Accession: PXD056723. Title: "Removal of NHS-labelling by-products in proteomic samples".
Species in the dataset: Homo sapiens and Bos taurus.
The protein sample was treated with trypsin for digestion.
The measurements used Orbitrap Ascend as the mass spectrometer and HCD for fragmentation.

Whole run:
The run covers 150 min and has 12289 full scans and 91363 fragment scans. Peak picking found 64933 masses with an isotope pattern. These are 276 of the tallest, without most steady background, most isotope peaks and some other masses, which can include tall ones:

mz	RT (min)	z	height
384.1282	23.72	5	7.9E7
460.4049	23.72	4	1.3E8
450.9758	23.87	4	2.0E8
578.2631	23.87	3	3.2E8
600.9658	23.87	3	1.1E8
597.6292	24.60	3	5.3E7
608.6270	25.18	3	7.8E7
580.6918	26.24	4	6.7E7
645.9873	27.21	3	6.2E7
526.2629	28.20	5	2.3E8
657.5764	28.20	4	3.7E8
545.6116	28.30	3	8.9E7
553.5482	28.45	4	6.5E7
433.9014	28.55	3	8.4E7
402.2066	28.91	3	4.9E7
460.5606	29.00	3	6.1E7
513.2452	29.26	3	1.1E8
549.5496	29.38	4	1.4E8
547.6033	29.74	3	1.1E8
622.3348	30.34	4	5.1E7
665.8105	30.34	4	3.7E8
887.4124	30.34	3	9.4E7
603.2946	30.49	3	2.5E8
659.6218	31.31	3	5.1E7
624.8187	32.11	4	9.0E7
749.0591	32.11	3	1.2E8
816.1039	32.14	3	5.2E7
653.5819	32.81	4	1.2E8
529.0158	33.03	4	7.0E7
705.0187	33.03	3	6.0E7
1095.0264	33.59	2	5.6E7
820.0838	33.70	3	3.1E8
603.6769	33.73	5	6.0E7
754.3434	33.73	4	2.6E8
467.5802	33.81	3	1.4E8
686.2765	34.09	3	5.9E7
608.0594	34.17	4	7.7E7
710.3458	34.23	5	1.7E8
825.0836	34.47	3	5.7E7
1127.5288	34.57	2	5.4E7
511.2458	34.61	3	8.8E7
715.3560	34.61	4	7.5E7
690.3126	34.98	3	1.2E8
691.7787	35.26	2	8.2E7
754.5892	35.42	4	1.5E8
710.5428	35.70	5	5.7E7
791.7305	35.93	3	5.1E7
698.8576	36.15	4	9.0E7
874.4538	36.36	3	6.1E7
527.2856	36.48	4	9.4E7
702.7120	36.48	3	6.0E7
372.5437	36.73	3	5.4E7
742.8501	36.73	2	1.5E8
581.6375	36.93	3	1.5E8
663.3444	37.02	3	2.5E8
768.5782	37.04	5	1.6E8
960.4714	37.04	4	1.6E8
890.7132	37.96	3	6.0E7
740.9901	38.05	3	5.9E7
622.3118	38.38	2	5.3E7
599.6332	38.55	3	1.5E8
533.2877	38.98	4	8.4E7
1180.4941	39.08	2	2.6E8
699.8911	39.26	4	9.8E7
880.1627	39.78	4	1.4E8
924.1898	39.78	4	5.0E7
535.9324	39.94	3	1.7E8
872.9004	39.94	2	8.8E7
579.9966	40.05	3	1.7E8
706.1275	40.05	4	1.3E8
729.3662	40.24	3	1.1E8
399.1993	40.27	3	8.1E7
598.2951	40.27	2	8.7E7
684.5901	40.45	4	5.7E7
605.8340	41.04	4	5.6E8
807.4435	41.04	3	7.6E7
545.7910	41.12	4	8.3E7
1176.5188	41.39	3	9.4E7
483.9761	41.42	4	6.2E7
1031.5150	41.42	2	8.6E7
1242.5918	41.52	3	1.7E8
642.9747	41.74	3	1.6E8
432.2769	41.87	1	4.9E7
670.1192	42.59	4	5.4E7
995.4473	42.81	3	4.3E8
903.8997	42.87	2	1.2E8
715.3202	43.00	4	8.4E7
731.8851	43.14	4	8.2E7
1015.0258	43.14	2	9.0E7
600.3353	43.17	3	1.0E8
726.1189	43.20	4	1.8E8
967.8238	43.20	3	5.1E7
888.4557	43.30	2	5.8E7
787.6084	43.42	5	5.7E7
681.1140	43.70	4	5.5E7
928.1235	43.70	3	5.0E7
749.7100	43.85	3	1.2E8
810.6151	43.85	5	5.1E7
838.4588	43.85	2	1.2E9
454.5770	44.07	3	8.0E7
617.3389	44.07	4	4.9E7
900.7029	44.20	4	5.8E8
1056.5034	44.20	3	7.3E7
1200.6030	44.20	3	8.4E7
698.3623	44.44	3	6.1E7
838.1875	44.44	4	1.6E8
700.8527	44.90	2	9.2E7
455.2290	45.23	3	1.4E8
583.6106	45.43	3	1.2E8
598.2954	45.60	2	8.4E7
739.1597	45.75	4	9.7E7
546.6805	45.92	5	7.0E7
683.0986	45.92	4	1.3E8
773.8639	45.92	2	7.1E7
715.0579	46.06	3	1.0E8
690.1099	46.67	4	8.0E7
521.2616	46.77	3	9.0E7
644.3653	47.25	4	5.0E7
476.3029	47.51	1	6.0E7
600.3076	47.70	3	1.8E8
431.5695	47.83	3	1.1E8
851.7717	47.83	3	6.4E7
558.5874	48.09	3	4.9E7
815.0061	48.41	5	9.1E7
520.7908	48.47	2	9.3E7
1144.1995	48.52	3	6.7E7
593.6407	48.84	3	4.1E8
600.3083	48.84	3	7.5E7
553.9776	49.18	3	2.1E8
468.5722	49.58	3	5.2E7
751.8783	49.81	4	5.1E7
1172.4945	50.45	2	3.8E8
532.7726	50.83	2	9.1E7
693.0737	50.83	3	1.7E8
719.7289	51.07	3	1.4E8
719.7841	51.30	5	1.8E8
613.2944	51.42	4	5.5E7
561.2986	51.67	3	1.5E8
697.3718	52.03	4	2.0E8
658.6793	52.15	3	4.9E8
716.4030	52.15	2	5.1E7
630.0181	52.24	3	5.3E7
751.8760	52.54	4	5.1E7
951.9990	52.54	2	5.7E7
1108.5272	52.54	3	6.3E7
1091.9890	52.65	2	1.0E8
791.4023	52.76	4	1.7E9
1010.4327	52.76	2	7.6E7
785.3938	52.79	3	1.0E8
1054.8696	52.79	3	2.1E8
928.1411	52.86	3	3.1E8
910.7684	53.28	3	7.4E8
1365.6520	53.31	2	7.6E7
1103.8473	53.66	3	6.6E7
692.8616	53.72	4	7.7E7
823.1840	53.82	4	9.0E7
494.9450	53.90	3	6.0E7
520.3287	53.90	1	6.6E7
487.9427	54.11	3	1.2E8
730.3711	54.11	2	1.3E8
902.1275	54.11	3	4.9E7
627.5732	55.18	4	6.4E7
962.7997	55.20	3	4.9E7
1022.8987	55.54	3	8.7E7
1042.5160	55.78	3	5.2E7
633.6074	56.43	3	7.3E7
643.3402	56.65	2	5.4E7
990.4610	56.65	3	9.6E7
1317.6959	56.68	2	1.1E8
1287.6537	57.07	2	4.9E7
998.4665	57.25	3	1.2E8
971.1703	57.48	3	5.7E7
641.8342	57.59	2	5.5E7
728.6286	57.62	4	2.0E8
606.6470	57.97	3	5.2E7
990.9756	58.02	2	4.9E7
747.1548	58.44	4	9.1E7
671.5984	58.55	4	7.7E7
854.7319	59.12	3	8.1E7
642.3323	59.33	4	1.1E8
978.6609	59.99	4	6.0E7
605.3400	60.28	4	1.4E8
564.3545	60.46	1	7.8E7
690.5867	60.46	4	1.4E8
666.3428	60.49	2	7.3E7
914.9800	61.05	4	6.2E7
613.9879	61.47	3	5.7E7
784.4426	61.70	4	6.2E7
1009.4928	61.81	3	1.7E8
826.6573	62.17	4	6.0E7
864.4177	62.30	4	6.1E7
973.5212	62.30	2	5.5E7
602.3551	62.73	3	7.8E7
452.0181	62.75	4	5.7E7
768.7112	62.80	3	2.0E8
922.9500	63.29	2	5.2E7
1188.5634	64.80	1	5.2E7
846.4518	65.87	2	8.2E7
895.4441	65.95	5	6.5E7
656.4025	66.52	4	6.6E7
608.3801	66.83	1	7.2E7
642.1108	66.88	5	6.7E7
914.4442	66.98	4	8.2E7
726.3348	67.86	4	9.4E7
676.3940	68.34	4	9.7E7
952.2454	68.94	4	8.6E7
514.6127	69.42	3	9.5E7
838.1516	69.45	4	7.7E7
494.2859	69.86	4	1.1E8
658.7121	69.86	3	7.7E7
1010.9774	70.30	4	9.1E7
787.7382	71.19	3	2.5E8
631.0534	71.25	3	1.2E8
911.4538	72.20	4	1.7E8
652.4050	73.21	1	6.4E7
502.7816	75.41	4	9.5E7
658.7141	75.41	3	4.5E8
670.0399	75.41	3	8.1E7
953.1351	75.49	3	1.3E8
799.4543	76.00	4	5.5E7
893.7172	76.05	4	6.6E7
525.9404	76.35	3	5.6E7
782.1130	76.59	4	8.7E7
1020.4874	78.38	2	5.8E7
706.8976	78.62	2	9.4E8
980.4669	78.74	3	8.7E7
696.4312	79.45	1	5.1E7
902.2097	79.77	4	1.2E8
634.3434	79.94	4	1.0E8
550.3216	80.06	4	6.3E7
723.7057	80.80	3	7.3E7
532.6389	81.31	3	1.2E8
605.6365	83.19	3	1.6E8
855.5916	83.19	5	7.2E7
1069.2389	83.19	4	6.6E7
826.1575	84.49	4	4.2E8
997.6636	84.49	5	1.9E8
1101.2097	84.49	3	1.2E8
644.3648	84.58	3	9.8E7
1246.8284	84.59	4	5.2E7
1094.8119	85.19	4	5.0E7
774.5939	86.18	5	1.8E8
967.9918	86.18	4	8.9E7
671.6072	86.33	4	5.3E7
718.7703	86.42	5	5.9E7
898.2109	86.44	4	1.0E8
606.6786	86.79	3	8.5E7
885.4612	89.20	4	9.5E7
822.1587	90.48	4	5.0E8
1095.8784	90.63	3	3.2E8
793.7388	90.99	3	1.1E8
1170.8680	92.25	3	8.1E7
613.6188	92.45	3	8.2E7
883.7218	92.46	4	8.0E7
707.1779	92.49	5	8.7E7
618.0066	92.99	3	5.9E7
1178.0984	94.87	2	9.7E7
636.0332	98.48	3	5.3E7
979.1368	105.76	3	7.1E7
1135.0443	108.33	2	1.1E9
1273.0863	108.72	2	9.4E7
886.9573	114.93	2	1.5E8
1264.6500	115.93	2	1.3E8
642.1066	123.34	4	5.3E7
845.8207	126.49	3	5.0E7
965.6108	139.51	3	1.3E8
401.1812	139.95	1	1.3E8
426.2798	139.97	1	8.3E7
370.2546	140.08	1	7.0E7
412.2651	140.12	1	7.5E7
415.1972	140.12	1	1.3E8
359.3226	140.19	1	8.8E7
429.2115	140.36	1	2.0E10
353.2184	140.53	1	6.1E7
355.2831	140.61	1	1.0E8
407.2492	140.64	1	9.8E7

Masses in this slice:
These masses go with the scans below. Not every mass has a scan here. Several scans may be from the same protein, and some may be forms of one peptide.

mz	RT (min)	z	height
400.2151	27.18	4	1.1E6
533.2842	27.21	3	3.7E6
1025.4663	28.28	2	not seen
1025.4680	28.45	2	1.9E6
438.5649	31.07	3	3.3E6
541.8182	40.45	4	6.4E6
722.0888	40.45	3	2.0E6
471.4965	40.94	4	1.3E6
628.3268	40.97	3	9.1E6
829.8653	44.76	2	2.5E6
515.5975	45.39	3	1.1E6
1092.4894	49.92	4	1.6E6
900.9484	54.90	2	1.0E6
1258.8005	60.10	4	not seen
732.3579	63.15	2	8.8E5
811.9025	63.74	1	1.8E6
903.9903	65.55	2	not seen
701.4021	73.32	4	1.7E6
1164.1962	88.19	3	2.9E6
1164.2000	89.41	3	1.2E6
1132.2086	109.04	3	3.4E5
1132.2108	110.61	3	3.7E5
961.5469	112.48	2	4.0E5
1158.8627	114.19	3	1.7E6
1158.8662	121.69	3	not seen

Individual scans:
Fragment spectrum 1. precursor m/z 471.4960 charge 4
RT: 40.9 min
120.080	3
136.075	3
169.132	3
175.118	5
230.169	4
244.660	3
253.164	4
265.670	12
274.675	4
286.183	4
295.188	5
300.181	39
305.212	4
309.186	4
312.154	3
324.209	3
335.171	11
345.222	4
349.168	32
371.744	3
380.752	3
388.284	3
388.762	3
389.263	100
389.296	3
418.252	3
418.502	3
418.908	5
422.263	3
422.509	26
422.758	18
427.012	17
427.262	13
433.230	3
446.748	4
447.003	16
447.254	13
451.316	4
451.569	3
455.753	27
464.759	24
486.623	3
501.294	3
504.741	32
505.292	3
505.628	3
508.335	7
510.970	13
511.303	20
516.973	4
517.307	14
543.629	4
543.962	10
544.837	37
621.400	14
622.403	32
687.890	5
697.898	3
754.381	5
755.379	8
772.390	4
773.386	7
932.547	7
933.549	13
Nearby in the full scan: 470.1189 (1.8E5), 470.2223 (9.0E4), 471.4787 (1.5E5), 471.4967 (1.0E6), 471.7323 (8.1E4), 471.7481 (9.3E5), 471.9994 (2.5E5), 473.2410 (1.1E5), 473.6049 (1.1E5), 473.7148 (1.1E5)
What each peak is:
y1 451.32
y2 508.34
y4^2+ 389.26
y7^2+ 544.84
y3-17^2+ 324.21
y4-17^2+ 380.75
b2-98^2+ 265.67
b3-98^2+ 349.17
b6-98^2+ 504.74
p-98^4+ 447.00
PVD internal 312.15
cleaved tag 305.21
p-98^4+ iso1 447.25
Shortlist:
#1 [TMTpro]-S[Phospho]RS[Phospho]PVDLRGK[TMTpro] (confidence 95%)
From: Serine/threonine-protein kinase PRP4 homolog (PRP4K, Q13523)

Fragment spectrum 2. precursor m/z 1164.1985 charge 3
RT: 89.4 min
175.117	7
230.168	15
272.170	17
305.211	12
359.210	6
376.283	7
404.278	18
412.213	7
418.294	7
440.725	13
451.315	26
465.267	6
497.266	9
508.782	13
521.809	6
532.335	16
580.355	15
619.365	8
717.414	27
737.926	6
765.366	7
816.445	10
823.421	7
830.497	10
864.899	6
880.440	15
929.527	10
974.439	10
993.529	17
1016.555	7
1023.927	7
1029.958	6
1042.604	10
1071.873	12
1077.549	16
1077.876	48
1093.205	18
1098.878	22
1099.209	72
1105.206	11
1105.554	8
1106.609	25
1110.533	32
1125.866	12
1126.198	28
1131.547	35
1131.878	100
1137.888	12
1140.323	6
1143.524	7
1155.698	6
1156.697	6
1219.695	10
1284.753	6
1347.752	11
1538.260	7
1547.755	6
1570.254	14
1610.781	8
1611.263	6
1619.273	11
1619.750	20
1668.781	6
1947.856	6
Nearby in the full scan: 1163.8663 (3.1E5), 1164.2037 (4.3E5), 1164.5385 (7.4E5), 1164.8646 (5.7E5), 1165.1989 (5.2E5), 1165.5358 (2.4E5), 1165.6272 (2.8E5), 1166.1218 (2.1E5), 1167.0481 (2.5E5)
What each peak is:
y1 451.32
y2 580.36
y3 717.41
y3^2+ 359.21
y4 830.50
y6 1016.56
y6^2+ 508.78
b1 404.28
b2 532.34
b3 619.37
b5 823.42
b6 880.44
b7 993.53
b8 1106.61
b9 1219.70
b10 1347.75
y11-98^2+ 765.37
b6-64 816.45
b7-64 929.53
b8-64 1042.60
b9-64 1155.70
a1 376.28
p-98^3+ 1131.55
cleaved tag 305.21
p-98^3+ iso1 1131.88
b9-64 iso1 1156.70
Shortlist:
#1 [TMTpro]-VQSGM[Oxidation]GLILQGYES[Phospho]GS[Phospho]EEEGEIHEK[TMTpro] (confidence 70%)
#2 [TMTpro]-VQSGM[Oxidation]GLILQGY[Phospho]ESGS[Phospho]EEEGEIHEK[TMTpro] (confidence 20%)
#3 [TMTpro]-VQSGM[Oxidation]GLILQGY[Phospho]ES[Phospho]GSEEEGEIHEK[TMTpro] (confidence 5%)
The doubt is over which residue is modified.
From: Serine/threonine-protein kinase PRP4 homolog (PRP4K, Q13523)

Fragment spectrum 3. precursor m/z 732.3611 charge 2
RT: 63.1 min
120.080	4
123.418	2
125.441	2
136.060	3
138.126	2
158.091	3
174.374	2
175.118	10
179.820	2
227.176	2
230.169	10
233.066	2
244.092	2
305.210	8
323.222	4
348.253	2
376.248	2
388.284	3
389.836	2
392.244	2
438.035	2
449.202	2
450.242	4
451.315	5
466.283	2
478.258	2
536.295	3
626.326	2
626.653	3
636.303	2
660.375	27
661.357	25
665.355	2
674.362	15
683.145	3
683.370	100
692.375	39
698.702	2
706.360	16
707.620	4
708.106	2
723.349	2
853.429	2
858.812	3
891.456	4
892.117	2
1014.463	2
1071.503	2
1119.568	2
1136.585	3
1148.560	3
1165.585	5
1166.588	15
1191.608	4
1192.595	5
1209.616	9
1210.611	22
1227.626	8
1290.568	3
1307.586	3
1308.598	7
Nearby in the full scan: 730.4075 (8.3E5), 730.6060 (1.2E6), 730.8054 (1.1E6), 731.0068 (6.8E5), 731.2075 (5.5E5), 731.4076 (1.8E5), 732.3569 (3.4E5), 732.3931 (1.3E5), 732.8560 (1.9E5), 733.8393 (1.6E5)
What each peak is:
y1 175.12
y4 450.24
y6 660.38
b1 392.24
b3 536.30
b7 1014.46
b8 1071.50
y1-17 158.09
b5-98 706.36
b10-98 1191.61
p-98^2+ 683.37
p-18^2+ 723.35
immonium F 120.08
cleaved tag 305.21
Shortlist:
#1 [TMTpro]-SGSTS[Phospho]PLGFAR (confidence 95%)
#2 [TMTpro]-SGST[Phospho]SPLGFAR (confidence 5%)
The doubt is over which residue is modified.
From: Serine/threonine-protein kinase ULK1 (ULK1, O75385)

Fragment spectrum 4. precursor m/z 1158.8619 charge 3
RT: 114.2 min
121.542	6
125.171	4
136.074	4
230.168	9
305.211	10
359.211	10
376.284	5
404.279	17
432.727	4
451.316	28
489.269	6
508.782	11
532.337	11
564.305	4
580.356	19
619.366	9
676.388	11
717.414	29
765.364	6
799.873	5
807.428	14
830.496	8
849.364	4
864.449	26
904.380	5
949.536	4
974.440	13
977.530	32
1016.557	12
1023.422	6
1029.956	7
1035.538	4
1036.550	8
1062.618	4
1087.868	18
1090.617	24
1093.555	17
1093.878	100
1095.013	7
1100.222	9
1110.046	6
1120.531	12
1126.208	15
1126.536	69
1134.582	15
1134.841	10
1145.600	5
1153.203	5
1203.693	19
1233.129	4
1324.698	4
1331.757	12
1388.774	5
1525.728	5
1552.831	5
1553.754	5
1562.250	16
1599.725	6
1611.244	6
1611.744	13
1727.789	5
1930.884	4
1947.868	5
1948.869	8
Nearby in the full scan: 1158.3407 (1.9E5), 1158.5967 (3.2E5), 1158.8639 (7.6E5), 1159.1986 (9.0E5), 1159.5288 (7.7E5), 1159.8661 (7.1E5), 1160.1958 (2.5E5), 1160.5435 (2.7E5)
What each peak is:
y1 451.32
y2 580.36
y3 717.41
y3^2+ 359.21
y4 830.50
y6 1016.56
y6^2+ 508.78
y7 1145.60
b1 404.28
b2 532.34
b3 619.37
b4 676.39
b5 807.43
b6 864.45
b7 977.53
b8 1090.62
b9 1203.69
b10 1331.76
b11 1388.77
y11-98^2+ 765.36
y15-98^2+ 1023.42
a1 376.28
a7 949.54
a8 1062.62
p-98^3+ 1126.21
immonium Y 136.07
cleaved tag 305.21
Shortlist:
#1 [TMTpro]-VQSGMGLILQGYES[Phospho]GS[Phospho]EEEGEIHEK[TMTpro] (confidence 70%)
#2 [TMTpro]-VQSGMGLILQGY[Phospho]ESGS[Phospho]EEEGEIHEK[TMTpro] (confidence 25%)
The doubt is over which residue is modified.
From: Serine/threonine-protein kinase PRP4 homolog (PRP4K, Q13523)

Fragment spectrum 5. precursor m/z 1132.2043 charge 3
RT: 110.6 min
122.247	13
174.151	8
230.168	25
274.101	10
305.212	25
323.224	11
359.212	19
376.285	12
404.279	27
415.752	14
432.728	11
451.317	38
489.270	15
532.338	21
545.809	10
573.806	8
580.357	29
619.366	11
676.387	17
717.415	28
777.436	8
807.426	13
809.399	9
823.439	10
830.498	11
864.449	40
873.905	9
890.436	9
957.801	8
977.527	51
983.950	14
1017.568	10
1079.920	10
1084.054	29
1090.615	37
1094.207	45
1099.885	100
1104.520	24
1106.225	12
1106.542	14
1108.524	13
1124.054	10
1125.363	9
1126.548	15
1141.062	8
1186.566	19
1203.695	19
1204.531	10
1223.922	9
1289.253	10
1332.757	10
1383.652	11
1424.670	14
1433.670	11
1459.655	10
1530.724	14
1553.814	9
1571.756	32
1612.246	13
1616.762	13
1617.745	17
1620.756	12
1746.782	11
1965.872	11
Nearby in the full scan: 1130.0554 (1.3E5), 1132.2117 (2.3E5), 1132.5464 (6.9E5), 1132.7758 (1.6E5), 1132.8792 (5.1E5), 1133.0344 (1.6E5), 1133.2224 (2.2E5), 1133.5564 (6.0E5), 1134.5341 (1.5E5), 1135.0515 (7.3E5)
What each peak is:
y1 451.32
y2 580.36
y3 717.42
y3^2+ 359.21
y4 830.50
y4^2+ 415.75
b1 404.28
b2 532.34
b3 619.37
b4 676.39
b5 807.43
b6 864.45
b7 977.53
b8 1090.62
b9 1203.70
y12-98 1616.76
y15-98 1965.87
a1 376.29
ESG internal 274.10
cleaved tag 305.21
Shortlist:
#1 [TMTpro]-VQSGMGLILQGYESGS[Phospho]EEEGEIHEK[TMTpro] (confidence 50%)
#2 [TMTpro]-VQSGMGLILQGYES[Phospho]GSEEEGEIHEK[TMTpro] (confidence 45%)
The doubt is over which residue is modified.
From: Serine/threonine-protein kinase PRP4 homolog (PRP4K, Q13523)

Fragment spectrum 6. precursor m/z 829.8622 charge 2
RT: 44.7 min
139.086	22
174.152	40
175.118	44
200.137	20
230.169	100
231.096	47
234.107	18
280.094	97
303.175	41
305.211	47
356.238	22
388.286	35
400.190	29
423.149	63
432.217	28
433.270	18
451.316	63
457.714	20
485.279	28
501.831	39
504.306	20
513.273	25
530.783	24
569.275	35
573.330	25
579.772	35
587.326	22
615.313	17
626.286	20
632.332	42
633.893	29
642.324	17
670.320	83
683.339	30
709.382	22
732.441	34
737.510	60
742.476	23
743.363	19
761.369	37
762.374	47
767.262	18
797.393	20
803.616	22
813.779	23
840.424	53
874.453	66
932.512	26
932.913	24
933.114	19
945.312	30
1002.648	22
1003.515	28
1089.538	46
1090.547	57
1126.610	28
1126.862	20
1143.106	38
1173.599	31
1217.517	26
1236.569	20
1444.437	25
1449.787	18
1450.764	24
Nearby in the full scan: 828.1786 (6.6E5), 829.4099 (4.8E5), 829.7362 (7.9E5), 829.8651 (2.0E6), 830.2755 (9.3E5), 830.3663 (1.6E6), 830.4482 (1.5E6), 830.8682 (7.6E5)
What each peak is:
y1 451.32
y2 632.33
y3 761.37
y4 874.45
y3-18 743.36
b6-18 767.26
cleaved tag 305.21
Shortlist:
#1 [Acetyl]-MTT[Phospho]LESLET[Phospho]K[TMTpro] (confidence 75%)
#2 [Acetyl]-MT[Phospho]TLESLET[Phospho]K[TMTpro] (confidence 10%)
#3 something else (confidence 15%)
The doubt is over which residue is modified.
From: Basic leucine zipper nuclear factor 1 (BLZF1, F1N7E1, Bos taurus)

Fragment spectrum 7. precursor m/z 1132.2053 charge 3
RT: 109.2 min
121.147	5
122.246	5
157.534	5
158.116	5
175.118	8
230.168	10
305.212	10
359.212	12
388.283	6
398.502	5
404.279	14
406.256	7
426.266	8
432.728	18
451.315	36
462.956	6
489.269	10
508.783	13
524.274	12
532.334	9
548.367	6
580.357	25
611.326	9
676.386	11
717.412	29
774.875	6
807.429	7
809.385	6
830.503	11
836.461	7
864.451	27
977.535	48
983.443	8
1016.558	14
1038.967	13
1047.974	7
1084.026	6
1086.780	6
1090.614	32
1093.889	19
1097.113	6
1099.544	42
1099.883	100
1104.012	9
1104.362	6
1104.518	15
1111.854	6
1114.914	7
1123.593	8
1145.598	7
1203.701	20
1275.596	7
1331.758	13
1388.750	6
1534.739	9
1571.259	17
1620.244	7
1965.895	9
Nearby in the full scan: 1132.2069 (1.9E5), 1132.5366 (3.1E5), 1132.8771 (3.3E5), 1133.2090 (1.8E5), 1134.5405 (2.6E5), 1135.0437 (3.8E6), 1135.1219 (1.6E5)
What each peak is:
y1 451.32
y2 580.36
y3 717.41
y3^2+ 359.21
y4 830.50
y6 1016.56
y6^2+ 508.78
y7 1145.60
b1 404.28
b2 532.33
b4 676.39
b5 807.43
b6 864.45
b7 977.54
b8 1090.61
b9 1203.70
b10 1331.76
y15-98 1965.90
y15-98^2+ 983.44
y17-98^2+ 1104.01
p-98^3+ 1099.54
cleaved tag 305.21
p-98^3+ iso1 1099.88
y17-98^2+ iso1 1104.52
Shortlist:
#1 [TMTpro]-VQSGMGLILQGYES[Phospho]GSEEEGEIHEK[TMTpro] (confidence 50%)
#2 [TMTpro]-VQSGMGLILQGYESGS[Phospho]EEEGEIHEK[TMTpro] (confidence 45%)
The doubt is over which residue is modified.
From: Serine/threonine-protein kinase PRP4 homolog (PRP4K, Q13523)

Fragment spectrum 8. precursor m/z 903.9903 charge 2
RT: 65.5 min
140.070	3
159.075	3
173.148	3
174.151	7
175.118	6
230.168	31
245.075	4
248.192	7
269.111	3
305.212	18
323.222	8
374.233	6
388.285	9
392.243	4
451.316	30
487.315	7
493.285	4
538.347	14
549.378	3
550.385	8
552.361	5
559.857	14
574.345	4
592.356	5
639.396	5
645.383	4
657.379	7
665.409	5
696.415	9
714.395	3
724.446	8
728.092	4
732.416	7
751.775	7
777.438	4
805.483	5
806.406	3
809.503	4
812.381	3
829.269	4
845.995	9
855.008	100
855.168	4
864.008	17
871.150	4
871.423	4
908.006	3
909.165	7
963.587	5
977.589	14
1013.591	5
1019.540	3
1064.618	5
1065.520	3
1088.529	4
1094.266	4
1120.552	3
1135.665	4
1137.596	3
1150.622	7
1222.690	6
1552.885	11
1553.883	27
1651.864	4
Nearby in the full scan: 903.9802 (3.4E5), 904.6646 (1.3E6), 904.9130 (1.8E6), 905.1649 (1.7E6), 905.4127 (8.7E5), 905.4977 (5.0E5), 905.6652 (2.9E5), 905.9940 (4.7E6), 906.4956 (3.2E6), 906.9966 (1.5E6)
What each peak is:
y1 451.32
y2 552.36
y3 639.40
y4 696.42
y5 809.50
y7 977.59
y8 1064.62
y9 1135.67
y10 1222.69
b2-98 487.32
b3-98 574.35
b4-98 645.38
b5-98 732.42
b5-18 812.38
b8-98 1013.59
p-98^2+ 855.01
cleaved tag 305.21
Shortlist:
#1 [TMTpro]-S[Phospho]LSASPALGSTK[TMTpro] (confidence 90%)
#2 [TMTpro]-SLS[Phospho]ASPALGSTK[TMTpro] (confidence 5%)
The doubt is over which residue is modified.
From: NAD kinase (NADK, O95544)

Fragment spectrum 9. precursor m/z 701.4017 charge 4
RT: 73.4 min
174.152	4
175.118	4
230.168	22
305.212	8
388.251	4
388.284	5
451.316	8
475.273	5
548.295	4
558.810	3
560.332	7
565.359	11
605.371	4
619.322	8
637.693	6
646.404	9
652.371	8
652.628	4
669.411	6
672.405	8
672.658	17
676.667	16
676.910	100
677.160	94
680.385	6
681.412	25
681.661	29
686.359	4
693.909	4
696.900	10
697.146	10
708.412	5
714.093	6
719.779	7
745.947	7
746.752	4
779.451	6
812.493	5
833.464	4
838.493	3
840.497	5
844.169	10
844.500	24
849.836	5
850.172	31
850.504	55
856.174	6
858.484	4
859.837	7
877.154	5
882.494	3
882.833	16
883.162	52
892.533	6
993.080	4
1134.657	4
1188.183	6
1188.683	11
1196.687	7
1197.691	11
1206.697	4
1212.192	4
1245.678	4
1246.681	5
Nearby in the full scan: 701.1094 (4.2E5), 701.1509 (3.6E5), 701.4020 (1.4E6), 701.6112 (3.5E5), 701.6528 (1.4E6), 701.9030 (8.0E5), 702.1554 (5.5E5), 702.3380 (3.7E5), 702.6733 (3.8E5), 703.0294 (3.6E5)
What each peak is:
y1 451.32
y2 565.36
y3 680.39
y4 779.45
y5 892.53
y7 1134.66
y9^2+ 812.49
y11^3+ 719.78
b9^3+ 637.69
b11^3+ 708.41
b12^3+ 746.75
b3-98 548.30
p-98^4+ 676.91
p-18^4+ 696.90
p-17^4+ 697.15
cleaved tag 305.21
p-98^4+ iso1 677.16
Shortlist:
#1 [TMTpro]-SS[Phospho]STK[TMTpro]GK[TMTpro]LELVDNK[TMTpro] (confidence 35%)
#2 [TMTpro]-SSS[Phospho]TK[TMTpro]GK[TMTpro]LELVDNK[TMTpro] (confidence 30%)
#3 [TMTpro]-S[Phospho]SSTK[TMTpro]GK[TMTpro]LELVDNK[TMTpro] (confidence 25%)
The doubt is over which residue is modified.
From: Serine/threonine-protein kinase PRP4 homolog (PRP4K, Q13523)

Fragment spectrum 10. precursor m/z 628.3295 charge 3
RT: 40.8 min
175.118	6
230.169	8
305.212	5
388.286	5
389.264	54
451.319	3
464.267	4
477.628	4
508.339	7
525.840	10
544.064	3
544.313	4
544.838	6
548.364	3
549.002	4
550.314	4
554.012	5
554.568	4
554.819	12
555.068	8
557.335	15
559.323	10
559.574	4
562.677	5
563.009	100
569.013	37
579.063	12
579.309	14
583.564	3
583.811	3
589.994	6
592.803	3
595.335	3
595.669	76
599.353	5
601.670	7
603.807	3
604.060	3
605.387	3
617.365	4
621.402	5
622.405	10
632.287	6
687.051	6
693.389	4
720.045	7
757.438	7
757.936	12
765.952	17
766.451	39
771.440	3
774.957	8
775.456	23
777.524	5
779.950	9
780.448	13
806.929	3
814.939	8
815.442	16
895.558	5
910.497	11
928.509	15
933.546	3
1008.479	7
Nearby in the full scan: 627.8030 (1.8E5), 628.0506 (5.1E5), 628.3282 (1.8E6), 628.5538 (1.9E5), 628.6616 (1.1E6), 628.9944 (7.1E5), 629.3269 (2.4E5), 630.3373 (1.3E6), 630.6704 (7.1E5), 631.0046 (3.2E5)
Same neutral mass as scan 1, in a different charge state and at about the same time. Shared peaks include that scan's y1, y2, y4^2+ and y7^2+.
What each peak is:
y1 451.32
y2 508.34
y4 777.52
y4^2+ 389.26
y7^2+ 544.84
b6-98 1008.48
p-98^3+ 595.67
cleaved tag 305.21
Shortlist:
#1 [TMTpro]-S[Phospho]RS[Phospho]PVDLRGK[TMTpro] (confidence 90%)
From: Serine/threonine-protein kinase PRP4 homolog (PRP4K, Q13523)

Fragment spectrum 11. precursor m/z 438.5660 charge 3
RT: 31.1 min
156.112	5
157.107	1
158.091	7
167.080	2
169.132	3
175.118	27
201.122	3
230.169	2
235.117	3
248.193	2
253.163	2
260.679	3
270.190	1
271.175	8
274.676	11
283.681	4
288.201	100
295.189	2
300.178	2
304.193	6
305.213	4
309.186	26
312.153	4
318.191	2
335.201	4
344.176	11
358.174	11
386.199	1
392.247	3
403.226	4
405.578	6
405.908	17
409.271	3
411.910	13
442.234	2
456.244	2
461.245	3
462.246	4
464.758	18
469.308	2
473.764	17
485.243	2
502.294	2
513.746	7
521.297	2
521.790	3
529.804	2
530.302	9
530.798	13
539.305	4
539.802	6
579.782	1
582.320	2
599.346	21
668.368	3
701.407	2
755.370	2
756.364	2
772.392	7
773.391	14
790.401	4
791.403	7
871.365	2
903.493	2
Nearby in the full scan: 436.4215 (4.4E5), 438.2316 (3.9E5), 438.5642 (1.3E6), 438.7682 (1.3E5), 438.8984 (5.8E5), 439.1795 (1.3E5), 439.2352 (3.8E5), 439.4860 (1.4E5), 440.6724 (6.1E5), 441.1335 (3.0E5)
What each peak is:
y1 175.12
y2 288.20
y3 403.23
y4 502.29
y5 599.35
y5^2+ 300.18
b1 392.25
b2^2+ 274.68
b3^2+ 358.17
b6^2+ 513.75
y1-18 157.11
y1-17 158.09
y2-18 270.19
y2-17 271.18
y3-17 386.20
y5-17 582.32
y6-98 668.37
b3-98^2+ 309.19
b6-98^2+ 464.76
b7-98^2+ 521.30
p-98^3+ 405.91
PVD internal 312.15
cleaved tag 305.21
Shortlist:
#1 [TMTpro]-SRS[Phospho]PVDLR (confidence 99%)
From: Serine/threonine-protein kinase PRP4 homolog (PRP4K, Q13523)

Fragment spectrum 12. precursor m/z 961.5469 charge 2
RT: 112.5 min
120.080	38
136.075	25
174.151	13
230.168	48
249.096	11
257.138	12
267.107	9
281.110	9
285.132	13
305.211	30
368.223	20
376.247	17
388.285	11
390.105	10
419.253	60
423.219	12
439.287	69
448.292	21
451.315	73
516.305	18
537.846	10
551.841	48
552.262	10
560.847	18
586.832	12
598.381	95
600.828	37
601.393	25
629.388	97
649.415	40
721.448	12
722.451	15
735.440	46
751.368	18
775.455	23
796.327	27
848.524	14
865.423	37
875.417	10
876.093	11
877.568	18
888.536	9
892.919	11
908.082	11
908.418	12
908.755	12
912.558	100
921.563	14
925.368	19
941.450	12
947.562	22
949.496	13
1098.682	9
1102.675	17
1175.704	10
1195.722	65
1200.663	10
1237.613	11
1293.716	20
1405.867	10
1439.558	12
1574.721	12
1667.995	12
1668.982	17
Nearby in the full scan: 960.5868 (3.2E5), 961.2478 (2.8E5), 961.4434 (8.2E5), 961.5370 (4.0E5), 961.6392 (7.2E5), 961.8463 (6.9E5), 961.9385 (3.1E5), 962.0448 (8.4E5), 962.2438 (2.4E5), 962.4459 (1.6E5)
What each peak is:
y1 451.32
y3 649.42
b1 419.25
b2 516.31
b3 629.39
y5-98 775.46
y6-98 888.54
y8-98 1098.68
y9-98 1195.72
y11-98 1405.87
b9-98 1175.70
a3 601.39
p-98^2+ 912.56
cleaved tag 305.21
Shortlist:
#1 [TMTpro]-NPLPPILGS[Phospho]PTK[TMTpro] (confidence 99%)
From: Serine/threonine-protein kinase ULK1 (ULK1, O75385)

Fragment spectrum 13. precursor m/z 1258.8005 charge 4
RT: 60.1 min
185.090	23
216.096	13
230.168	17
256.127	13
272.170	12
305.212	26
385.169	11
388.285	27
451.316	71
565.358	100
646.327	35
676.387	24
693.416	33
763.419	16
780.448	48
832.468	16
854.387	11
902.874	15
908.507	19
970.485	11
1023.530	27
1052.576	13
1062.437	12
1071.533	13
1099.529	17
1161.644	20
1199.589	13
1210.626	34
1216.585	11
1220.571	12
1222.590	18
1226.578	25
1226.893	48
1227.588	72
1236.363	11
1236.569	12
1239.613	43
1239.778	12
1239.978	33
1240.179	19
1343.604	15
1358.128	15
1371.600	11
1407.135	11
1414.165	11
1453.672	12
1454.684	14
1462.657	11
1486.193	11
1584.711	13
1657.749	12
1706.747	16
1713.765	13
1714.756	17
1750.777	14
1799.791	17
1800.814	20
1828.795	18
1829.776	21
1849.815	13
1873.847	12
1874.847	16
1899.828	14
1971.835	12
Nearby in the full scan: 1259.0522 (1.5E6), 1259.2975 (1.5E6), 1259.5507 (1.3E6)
What each peak is:
y1 451.32
y2 565.36
y3 693.42
y4 780.45
y5 908.51
y6 1023.53
y8 1239.61
b2 185.09
b3 256.13
b4 385.17
b9 970.49
b10 1099.53
b11 1227.59
b13 1453.67
b14 1584.71
b15 1713.77
b16 1828.80
b17 1899.83
b21^2+ 1371.60
y3-17 676.39
y4-17 763.42
y8-17 1222.59
y13-17 1750.78
b23-98^2+ 1462.66
a10 1071.53
a11 1199.59
QS internal 216.10
cleaved tag 305.21
b13 iso1 1454.68
b15 iso1 1714.76
Shortlist:
#1 [Acetyl]-AAAETQSLREQPEMEDANS[Phospho]EK[TMTpro]S[Phospho]INEENGEVSEDQSQNK[TMTpro] (confidence 95%)
From: Serine/threonine-protein kinase PRP4 homolog (PRP4K, Q13523)

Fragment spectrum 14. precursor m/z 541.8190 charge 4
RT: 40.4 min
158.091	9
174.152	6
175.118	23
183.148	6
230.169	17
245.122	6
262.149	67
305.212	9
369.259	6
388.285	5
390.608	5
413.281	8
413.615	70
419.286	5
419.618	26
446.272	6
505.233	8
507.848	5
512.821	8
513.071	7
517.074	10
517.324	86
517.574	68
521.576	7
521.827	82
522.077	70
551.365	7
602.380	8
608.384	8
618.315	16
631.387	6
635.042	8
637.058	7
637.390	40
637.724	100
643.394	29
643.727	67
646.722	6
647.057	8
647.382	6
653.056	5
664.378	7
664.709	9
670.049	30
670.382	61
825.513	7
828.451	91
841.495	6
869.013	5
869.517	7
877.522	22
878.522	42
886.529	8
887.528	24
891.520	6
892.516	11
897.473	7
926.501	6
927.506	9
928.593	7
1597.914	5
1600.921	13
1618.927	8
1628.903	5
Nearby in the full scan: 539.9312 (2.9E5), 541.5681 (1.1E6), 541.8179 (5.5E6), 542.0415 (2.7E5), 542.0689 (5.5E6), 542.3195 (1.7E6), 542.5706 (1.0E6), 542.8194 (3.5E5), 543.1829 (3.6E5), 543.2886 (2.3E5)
What each peak is:
y1 175.12
y2 262.15
y4 505.23
y5 618.32
y7 828.45
b1^2+ 369.26
b2^3+ 390.61
b3^3+ 446.27
b7^2+ 887.53
b8^3+ 635.04
y1-17 158.09
y2-17 245.12
y8-98 897.47
p-98^4+ 517.32
cleaved tag 305.21
p-98^4+ iso1 517.57
Shortlist:
#1 [TMTpro]-K[TMTpro]K[TMTpro]S[Phospho]PIINESR (confidence 99%)
From: Serine/threonine-protein kinase PRP4 homolog (PRP4K, Q13523)

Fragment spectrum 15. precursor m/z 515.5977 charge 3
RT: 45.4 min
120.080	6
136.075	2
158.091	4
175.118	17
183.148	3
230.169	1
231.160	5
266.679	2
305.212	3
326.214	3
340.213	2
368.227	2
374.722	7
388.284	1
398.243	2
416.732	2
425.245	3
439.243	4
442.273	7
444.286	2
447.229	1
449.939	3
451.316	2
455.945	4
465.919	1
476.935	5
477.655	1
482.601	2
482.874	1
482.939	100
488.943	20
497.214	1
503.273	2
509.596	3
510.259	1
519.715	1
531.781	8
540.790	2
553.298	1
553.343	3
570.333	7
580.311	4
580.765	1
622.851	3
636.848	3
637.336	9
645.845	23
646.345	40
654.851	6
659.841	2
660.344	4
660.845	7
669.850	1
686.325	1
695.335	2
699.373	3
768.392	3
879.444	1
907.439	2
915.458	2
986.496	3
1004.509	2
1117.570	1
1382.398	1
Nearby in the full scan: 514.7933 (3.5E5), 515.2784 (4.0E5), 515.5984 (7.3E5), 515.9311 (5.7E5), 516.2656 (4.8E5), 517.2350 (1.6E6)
What each peak is:
y1 175.12
y4 442.27
y5 570.33
y6 699.37
b1^2+ 231.16
b2^2+ 266.68
b3^2+ 340.21
b7^2+ 580.77
y1-17 158.09
y3-17 368.23
y4-17 425.25
y5-17 553.30
y7-98 768.39
y8-98 915.46
y9-98 986.50
b4-98^2+ 374.72
b5-98^2+ 439.24
b6-98^2+ 503.27
b7-98^2+ 531.78
b8-98^2+ 580.31
b9-98^2+ 636.85
p-98^3+ 482.94
p-18^3+ 509.60
immonium F 120.08
cleaved tag 305.21
Shortlist:
#1 [TMTpro]-RAFS[Phospho]EQGPLR (confidence 99%)
From: Folliculin-interacting protein 1 (FNIP1, Q8TF40)

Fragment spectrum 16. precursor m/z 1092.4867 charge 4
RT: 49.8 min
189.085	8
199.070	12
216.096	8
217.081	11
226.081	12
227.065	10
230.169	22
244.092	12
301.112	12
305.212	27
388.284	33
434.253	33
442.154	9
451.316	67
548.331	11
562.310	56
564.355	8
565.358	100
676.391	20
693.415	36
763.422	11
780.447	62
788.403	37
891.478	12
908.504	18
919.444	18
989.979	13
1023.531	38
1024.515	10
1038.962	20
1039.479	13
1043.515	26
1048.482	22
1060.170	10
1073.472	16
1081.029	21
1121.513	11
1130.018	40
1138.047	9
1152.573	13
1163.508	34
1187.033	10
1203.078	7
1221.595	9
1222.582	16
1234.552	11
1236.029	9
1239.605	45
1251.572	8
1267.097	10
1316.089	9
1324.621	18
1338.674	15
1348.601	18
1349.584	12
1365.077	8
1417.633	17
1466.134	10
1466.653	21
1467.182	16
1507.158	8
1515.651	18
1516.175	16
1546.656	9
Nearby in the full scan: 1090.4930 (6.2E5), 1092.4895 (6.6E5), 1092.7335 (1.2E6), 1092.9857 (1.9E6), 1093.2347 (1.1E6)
Relative to scan 13, this peptide measures about 665.26 Da lighter. The peaks in common include that scan's y1, y2, y3, y4, y5, y6 and y8. Shifted by that mass, divided by the ion's charge: scan 13's b13 to 788.40 (b4 here), b14 to 919.44 (b5 here), b17 to 1234.55 (b8 here), b21^2+ to 1038.96 (b12^2+ here).
What each peak is:
y1 451.32
y2 565.36
y3 693.42
y4 780.45
y5 908.50
y6 1023.53
y7 1152.57
y8 1239.61
y9 1338.67
b1 434.25
b2 562.31
b4 788.40
b5 919.44
b6 1048.48
b7 1163.51
b8 1234.55
b9 1348.60
b12^2+ 1038.96
b15^2+ 1236.03
b17^2+ 1365.08
y2-17 548.33
y3-17 676.39
y4-17 763.42
y5-17 891.48
y8-18 1221.60
y8-17 1222.58
b11-98 1546.66
b12-98^2+ 989.98
b13-98^2+ 1073.47
b14-98^2+ 1130.02
b15-98^2+ 1187.03
b16-98^2+ 1251.57
b17-98^2+ 1316.09
b20-98^2+ 1466.13
SE-28 internal 189.09
SE-18 internal 199.07
QS internal 216.10
SE internal 217.08
NE-18 internal 226.08
NE internal 244.09
DAN internal 301.11
cleaved tag 305.21
Shortlist:
#1 [TMTpro]-EQPEMEDANS[Phospho]EK[TMTpro]S[Phospho]INEENGEVSEDQSQNK[TMTpro] (confidence 99%)
From: Serine/threonine-protein kinase PRP4 homolog (PRP4K, Q13523)

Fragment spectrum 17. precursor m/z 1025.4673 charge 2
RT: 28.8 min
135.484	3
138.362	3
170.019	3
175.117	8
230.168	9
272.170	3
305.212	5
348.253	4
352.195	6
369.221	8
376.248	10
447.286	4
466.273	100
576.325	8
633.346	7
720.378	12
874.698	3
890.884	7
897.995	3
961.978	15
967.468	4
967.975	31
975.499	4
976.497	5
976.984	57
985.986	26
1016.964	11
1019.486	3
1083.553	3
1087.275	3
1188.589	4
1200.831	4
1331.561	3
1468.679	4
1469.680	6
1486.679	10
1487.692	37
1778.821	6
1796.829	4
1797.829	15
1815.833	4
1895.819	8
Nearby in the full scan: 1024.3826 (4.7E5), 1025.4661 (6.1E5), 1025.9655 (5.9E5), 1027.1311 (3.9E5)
What each peak is:
y1 175.12
y2 272.17
y3 369.22
y4 466.27
b1 376.25
b2 447.29
b3 576.33
b4 633.35
b5 720.38
b8 975.50
y3-17 352.20
b13-98 1486.68
a1 348.25
cleaved tag 305.21
b8 iso1 976.50
Shortlist:
#1 [TMTpro]-AAEGSPGTPDEST[Phospho]PPPR (confidence 75%)
#2 [TMTpro]-AAEGSPGTPDES[Phospho]TPPPR (confidence 20%)
The doubt is over which residue is modified.
From: LRP chaperone MESD (MESD, Q14696)

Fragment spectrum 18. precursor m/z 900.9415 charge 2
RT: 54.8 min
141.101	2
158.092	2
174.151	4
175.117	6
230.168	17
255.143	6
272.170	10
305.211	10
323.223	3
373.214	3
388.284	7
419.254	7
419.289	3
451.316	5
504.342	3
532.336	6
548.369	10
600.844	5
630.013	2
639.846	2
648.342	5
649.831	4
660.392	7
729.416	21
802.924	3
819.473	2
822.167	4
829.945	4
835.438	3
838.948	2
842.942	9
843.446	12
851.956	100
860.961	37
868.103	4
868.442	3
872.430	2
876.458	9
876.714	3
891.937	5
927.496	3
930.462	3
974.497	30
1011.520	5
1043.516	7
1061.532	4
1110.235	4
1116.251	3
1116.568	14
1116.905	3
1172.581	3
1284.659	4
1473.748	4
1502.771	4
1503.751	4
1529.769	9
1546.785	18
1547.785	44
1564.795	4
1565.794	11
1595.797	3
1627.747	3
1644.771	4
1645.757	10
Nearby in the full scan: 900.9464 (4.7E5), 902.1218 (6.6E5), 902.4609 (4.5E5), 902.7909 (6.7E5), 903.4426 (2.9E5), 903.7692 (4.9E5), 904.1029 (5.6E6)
What each peak is:
y1 175.12
y2 272.17
y3 373.21
y5 648.34
y8 974.50
b1 419.25
b2 532.34
b3 660.39
y1-17 158.09
y2-17 255.14
y9-98 1043.52
y11-98 1284.66
b4-98 729.42
a2 504.34
p-98^2+ 851.96
p-18^2+ 891.94
cleaved tag 305.21
Shortlist:
#1 [TMTpro]-NLQS[Phospho]PTQFQTPR (confidence 99%)
From: Serine/threonine-protein kinase ULK1 (ULK1, O75385)

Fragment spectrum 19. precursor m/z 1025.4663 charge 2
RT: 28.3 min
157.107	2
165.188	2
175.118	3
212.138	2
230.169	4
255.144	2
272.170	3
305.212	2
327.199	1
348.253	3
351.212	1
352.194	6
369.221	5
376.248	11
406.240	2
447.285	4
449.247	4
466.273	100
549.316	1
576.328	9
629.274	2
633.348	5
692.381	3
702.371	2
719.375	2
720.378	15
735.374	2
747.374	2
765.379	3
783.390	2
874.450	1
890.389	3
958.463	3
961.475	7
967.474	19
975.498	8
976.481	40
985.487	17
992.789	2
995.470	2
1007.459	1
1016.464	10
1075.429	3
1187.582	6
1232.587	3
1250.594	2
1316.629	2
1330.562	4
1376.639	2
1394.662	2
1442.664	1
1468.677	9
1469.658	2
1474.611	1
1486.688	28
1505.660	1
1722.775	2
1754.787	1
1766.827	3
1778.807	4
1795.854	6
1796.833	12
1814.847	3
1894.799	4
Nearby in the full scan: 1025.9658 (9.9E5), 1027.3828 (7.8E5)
What each peak is:
y1 175.12
y2 272.17
y3 369.22
y4 466.27
y9 1075.43
y12 1330.56
y14 1474.61
b1 376.25
b2 447.29
b3 576.33
b4 633.35
b5 720.38
b7 874.45
b8 975.50
b10 1187.58
b11 1316.63
y1-18 157.11
y2-17 255.14
y3-18 351.21
y3-17 352.19
y4-17 449.25
y5-98 549.32
y5-18 629.27
y7-98 765.38
y12-98 1232.59
y14-98 1376.64
y15-98 1505.66
b5-18 702.37
b13-98 1486.69
a1 348.25
a5 692.38
p-98^2+ 976.48
p-18^2+ 1016.46
cleaved tag 305.21
Shortlist:
#1 [TMTpro]-AAEGSPGTPDEST[Phospho]PPPR (confidence 95%)
From: LRP chaperone MESD (MESD, Q14696)

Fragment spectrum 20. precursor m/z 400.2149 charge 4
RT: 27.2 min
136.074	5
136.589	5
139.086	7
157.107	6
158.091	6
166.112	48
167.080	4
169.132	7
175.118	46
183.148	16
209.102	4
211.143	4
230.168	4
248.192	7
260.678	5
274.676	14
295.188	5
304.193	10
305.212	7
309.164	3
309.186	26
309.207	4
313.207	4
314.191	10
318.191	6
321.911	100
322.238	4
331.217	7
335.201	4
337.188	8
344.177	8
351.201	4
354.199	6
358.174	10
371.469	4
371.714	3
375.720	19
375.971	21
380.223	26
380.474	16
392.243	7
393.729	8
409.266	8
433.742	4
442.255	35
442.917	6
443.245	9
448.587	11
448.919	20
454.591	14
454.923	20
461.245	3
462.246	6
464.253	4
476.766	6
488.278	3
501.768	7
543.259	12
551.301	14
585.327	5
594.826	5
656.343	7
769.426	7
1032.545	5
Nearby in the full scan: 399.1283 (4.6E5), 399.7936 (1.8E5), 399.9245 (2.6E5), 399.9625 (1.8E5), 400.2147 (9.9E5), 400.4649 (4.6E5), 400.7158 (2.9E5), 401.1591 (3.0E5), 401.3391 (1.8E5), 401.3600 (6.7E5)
What each peak is:
y1 175.12
y2 331.22
y2^2+ 166.11
y5^2+ 337.19
y6^2+ 393.73
y7^2+ 442.26
b1 392.24
b2^2+ 274.68
b3^2+ 358.17
y1-18 157.11
y1-17 158.09
y2-18 313.21
y2-17 314.19
y4-17 543.26
y5-17 656.34
y6-17 769.43
y7-17^2+ 433.74
y8-98^2+ 476.77
b3-98^2+ 309.19
b8-98^2+ 585.33
p-98^4+ 375.72
cleaved tag 305.21
p-98^4+ iso1 375.97
Shortlist:
#1 [TMTpro]-SRS[Phospho]PLLNDRR (confidence 99%)
From: Serine/threonine-protein kinase PRP4 homolog (PRP4K, Q13523)

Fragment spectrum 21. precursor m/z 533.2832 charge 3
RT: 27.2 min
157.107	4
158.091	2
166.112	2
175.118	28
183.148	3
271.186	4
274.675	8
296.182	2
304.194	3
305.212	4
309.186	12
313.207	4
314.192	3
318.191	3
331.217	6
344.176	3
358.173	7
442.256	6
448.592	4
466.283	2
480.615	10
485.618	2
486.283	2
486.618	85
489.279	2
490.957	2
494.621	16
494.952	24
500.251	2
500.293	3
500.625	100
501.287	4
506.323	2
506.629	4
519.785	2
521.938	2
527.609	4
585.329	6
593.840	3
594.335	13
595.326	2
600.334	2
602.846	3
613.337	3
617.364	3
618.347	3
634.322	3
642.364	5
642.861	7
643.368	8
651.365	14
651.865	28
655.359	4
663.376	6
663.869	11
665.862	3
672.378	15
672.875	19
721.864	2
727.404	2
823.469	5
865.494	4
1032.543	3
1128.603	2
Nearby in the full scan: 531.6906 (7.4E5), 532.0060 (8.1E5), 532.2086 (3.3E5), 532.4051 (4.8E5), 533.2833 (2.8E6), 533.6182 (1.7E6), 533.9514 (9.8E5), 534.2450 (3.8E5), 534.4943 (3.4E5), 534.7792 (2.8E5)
The same neutral mass as scan 20, in a different charge state and at about the same time. Shared peaks include that scan's b2^2+, b3^2+, y1, y2, y2^2+ and y7^2+.
What each peak is:
y1 175.12
y2 331.22
y2^2+ 166.11
y7^2+ 442.26
b2^2+ 274.68
b3^2+ 358.17
b6^2+ 519.79
b8^2+ 634.32
y1-18 157.11
y1-17 158.09
y2-18 313.21
y2-17 314.19
y5-18 655.36
y7-18 865.49
b3-98 617.36
b3-98^2+ 309.19
b8-98^2+ 585.33
b9-98^2+ 663.38
p-98^3+ 500.63
p-17^3+ 527.61
cleaved tag 305.21
Shortlist:
#1 [TMTpro]-SRS[Phospho]PLLNDRR (confidence 95%)
From: Serine/threonine-protein kinase PRP4 homolog (PRP4K, Q13523)

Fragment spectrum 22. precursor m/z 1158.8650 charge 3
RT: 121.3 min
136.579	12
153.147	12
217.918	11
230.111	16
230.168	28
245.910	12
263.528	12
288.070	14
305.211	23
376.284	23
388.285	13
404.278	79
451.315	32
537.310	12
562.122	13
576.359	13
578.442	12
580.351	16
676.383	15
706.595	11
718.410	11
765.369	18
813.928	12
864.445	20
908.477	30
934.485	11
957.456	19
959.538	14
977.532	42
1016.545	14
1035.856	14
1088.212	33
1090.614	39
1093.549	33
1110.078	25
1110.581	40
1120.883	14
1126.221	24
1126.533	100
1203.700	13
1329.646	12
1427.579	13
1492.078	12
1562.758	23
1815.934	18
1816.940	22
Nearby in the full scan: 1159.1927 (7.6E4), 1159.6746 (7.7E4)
What each peak is:
y1 451.32
y2 580.35
y5 959.54
b1 404.28
b4 676.38
b6 864.45
b7 977.53
b8 1090.61
b9 1203.70
y11-98^2+ 765.37
a1 376.28
cleaved tag 305.21
Shortlist:
#1 [TMTpro]-VQSGMGLILQGYES[Phospho]GS[Phospho]EEEGEIHEK[TMTpro] (confidence 65%)
#2 [TMTpro]-VQSGMGLILQGY[Phospho]ESGS[Phospho]EEEGEIHEK[TMTpro] (confidence 20%)
#3 [TMTpro]-VQSGMGLILQGY[Phospho]ES[Phospho]GSEEEGEIHEK[TMTpro] (confidence 5%)
The doubt is over which residue is modified.
From: Serine/threonine-protein kinase PRP4 homolog (PRP4K, Q13523)

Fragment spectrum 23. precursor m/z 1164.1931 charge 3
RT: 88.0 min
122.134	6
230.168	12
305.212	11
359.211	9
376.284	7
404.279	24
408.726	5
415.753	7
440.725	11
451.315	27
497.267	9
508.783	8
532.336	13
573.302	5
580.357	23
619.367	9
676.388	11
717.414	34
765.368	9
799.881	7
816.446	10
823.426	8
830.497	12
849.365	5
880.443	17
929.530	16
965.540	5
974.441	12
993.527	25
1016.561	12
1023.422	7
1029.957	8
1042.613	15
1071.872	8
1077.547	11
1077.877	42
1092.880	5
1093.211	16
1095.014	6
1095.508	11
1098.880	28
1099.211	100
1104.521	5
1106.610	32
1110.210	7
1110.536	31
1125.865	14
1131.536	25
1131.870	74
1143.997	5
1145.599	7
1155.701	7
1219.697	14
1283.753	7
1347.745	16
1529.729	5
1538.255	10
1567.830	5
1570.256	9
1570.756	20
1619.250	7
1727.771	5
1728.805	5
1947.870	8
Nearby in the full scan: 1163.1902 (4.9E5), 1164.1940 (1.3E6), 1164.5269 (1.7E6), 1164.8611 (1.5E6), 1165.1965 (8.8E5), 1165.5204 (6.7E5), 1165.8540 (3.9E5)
What each peak is:
y1 451.32
y2 580.36
y3 717.41
y3^2+ 359.21
y4 830.50
y4^2+ 415.75
y6 1016.56
y6^2+ 508.78
y7 1145.60
y7^2+ 573.30
b1 404.28
b2 532.34
b3 619.37
b4 676.39
b5 823.43
b6 880.44
b7 993.53
b8 1106.61
b9 1219.70
b10 1347.75
b12 1567.83
y11-98 1529.73
y11-98^2+ 765.37
y15-98^2+ 1023.42
y17-98^2+ 1144.00
b6-64 816.45
b7-64 929.53
b8-64 1042.61
b9-64 1155.70
b10-64 1283.75
a1 376.28
p-98^3+ 1131.54
cleaved tag 305.21
p-98^3+ iso1 1131.87
Shortlist:
#1 [TMTpro]-VQSGM[Oxidation]GLILQGYES[Phospho]GS[Phospho]EEEGEIHEK[TMTpro] (confidence 90%)
#2 [TMTpro]-VQSGM[Oxidation]GLILQGY[Phospho]ESGS[Phospho]EEEGEIHEK[TMTpro] (confidence 5%)
The doubt is over which residue is modified.
From: Serine/threonine-protein kinase PRP4 homolog (PRP4K, Q13523)

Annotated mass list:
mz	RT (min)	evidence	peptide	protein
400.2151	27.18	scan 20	[TMTpro]-SRS[Phospho]PLLNDRR	PRP4K
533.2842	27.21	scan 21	[TMTpro]-SRS[Phospho]PLLNDRR	PRP4K
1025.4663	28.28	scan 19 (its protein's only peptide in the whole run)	[TMTpro]-AAEGSPGTPDEST[Phospho]PPPR	MESD (rests on one peptide)
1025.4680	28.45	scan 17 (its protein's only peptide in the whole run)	[TMTpro]-AAEGSPGTPDEST[Phospho]PPPR (site uncertain)	MESD (rests on one peptide)
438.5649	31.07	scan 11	[TMTpro]-SRS[Phospho]PVDLR	PRP4K
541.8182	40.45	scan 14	[TMTpro]-K[TMTpro]K[TMTpro]S[Phospho]PIINESR	PRP4K
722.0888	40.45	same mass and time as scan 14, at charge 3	[TMTpro]-K[TMTpro]K[TMTpro]S[Phospho]PIINESR	PRP4K
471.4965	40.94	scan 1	[TMTpro]-S[Phospho]RS[Phospho]PVDLRGK[TMTpro]	PRP4K
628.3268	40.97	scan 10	[TMTpro]-S[Phospho]RS[Phospho]PVDLRGK[TMTpro]	PRP4K
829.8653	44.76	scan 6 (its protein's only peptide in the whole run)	[Acetyl]-MTT[Phospho]LESLET[Phospho]K[TMTpro] (site uncertain)	BLZF1 (rests on one peptide)
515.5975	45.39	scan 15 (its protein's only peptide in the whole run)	[TMTpro]-RAFS[Phospho]EQGPLR	FNIP1 (rests on one peptide)
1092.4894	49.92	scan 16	[TMTpro]-EQPEMEDANS[Phospho]EK[TMTpro]S[Phospho]INEENGEVSEDQSQNK[TMTpro]	PRP4K
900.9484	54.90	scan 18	[TMTpro]-NLQS[Phospho]PTQFQTPR	ULK1
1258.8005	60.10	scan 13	[Acetyl]-AAAETQSLREQPEMEDANS[Phospho]EK[TMTpro]S[Phospho]INEENGEVSEDQSQNK[TMTpro]	PRP4K
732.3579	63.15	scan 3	[TMTpro]-SGSTS[Phospho]PLGFAR (site uncertain)	ULK1
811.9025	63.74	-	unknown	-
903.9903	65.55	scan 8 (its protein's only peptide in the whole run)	[TMTpro]-S[Phospho]LSASPALGSTK[TMTpro] (site uncertain)	NADK (rests on one peptide)
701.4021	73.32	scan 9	[TMTpro]-SS[Phospho]STK[TMTpro]GK[TMTpro]LELVDNK[TMTpro] (site uncertain)	PRP4K
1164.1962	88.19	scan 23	[TMTpro]-VQSGM[Oxidation]GLILQGYES[Phospho]GS[Phospho]EEEGEIHEK[TMTpro] (site uncertain)	PRP4K
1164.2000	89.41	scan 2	[TMTpro]-VQSGM[Oxidation]GLILQGYES[Phospho]GS[Phospho]EEEGEIHEK[TMTpro] (site uncertain)	PRP4K
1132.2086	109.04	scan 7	[TMTpro]-VQSGMGLILQGYES[Phospho]GSEEEGEIHEK[TMTpro] (site uncertain)	PRP4K
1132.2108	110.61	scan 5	[TMTpro]-VQSGMGLILQGYESGS[Phospho]EEEGEIHEK[TMTpro] (site uncertain)	PRP4K
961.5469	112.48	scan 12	[TMTpro]-NPLPPILGS[Phospho]PTK[TMTpro]	ULK1
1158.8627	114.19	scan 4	[TMTpro]-VQSGMGLILQGYES[Phospho]GS[Phospho]EEEGEIHEK[TMTpro] (site uncertain)	PRP4K
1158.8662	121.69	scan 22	[TMTpro]-VQSGMGLILQGYES[Phospho]GS[Phospho]EEEGEIHEK[TMTpro] (site uncertain)	PRP4K

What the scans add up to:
- Scans 1, 2, 4, 5, 7, 9, 10, 11, 13, 14, 16, 20, 21, 22 and 23: 8 peptides of Serine/threonine-protein kinase PRP4 homolog (PRP4K, Q13523). These scans cover residues 2-39, 129-153, 164-177, 275-284, 292-301 and 366-375 of its 1007 residues.
- Scans 3, 12 and 18: 3 peptides of Serine/threonine-protein kinase ULK1 (ULK1, O75385). These scans cover residues 447-458, 465-475 and 615-626 of its 1050 residues.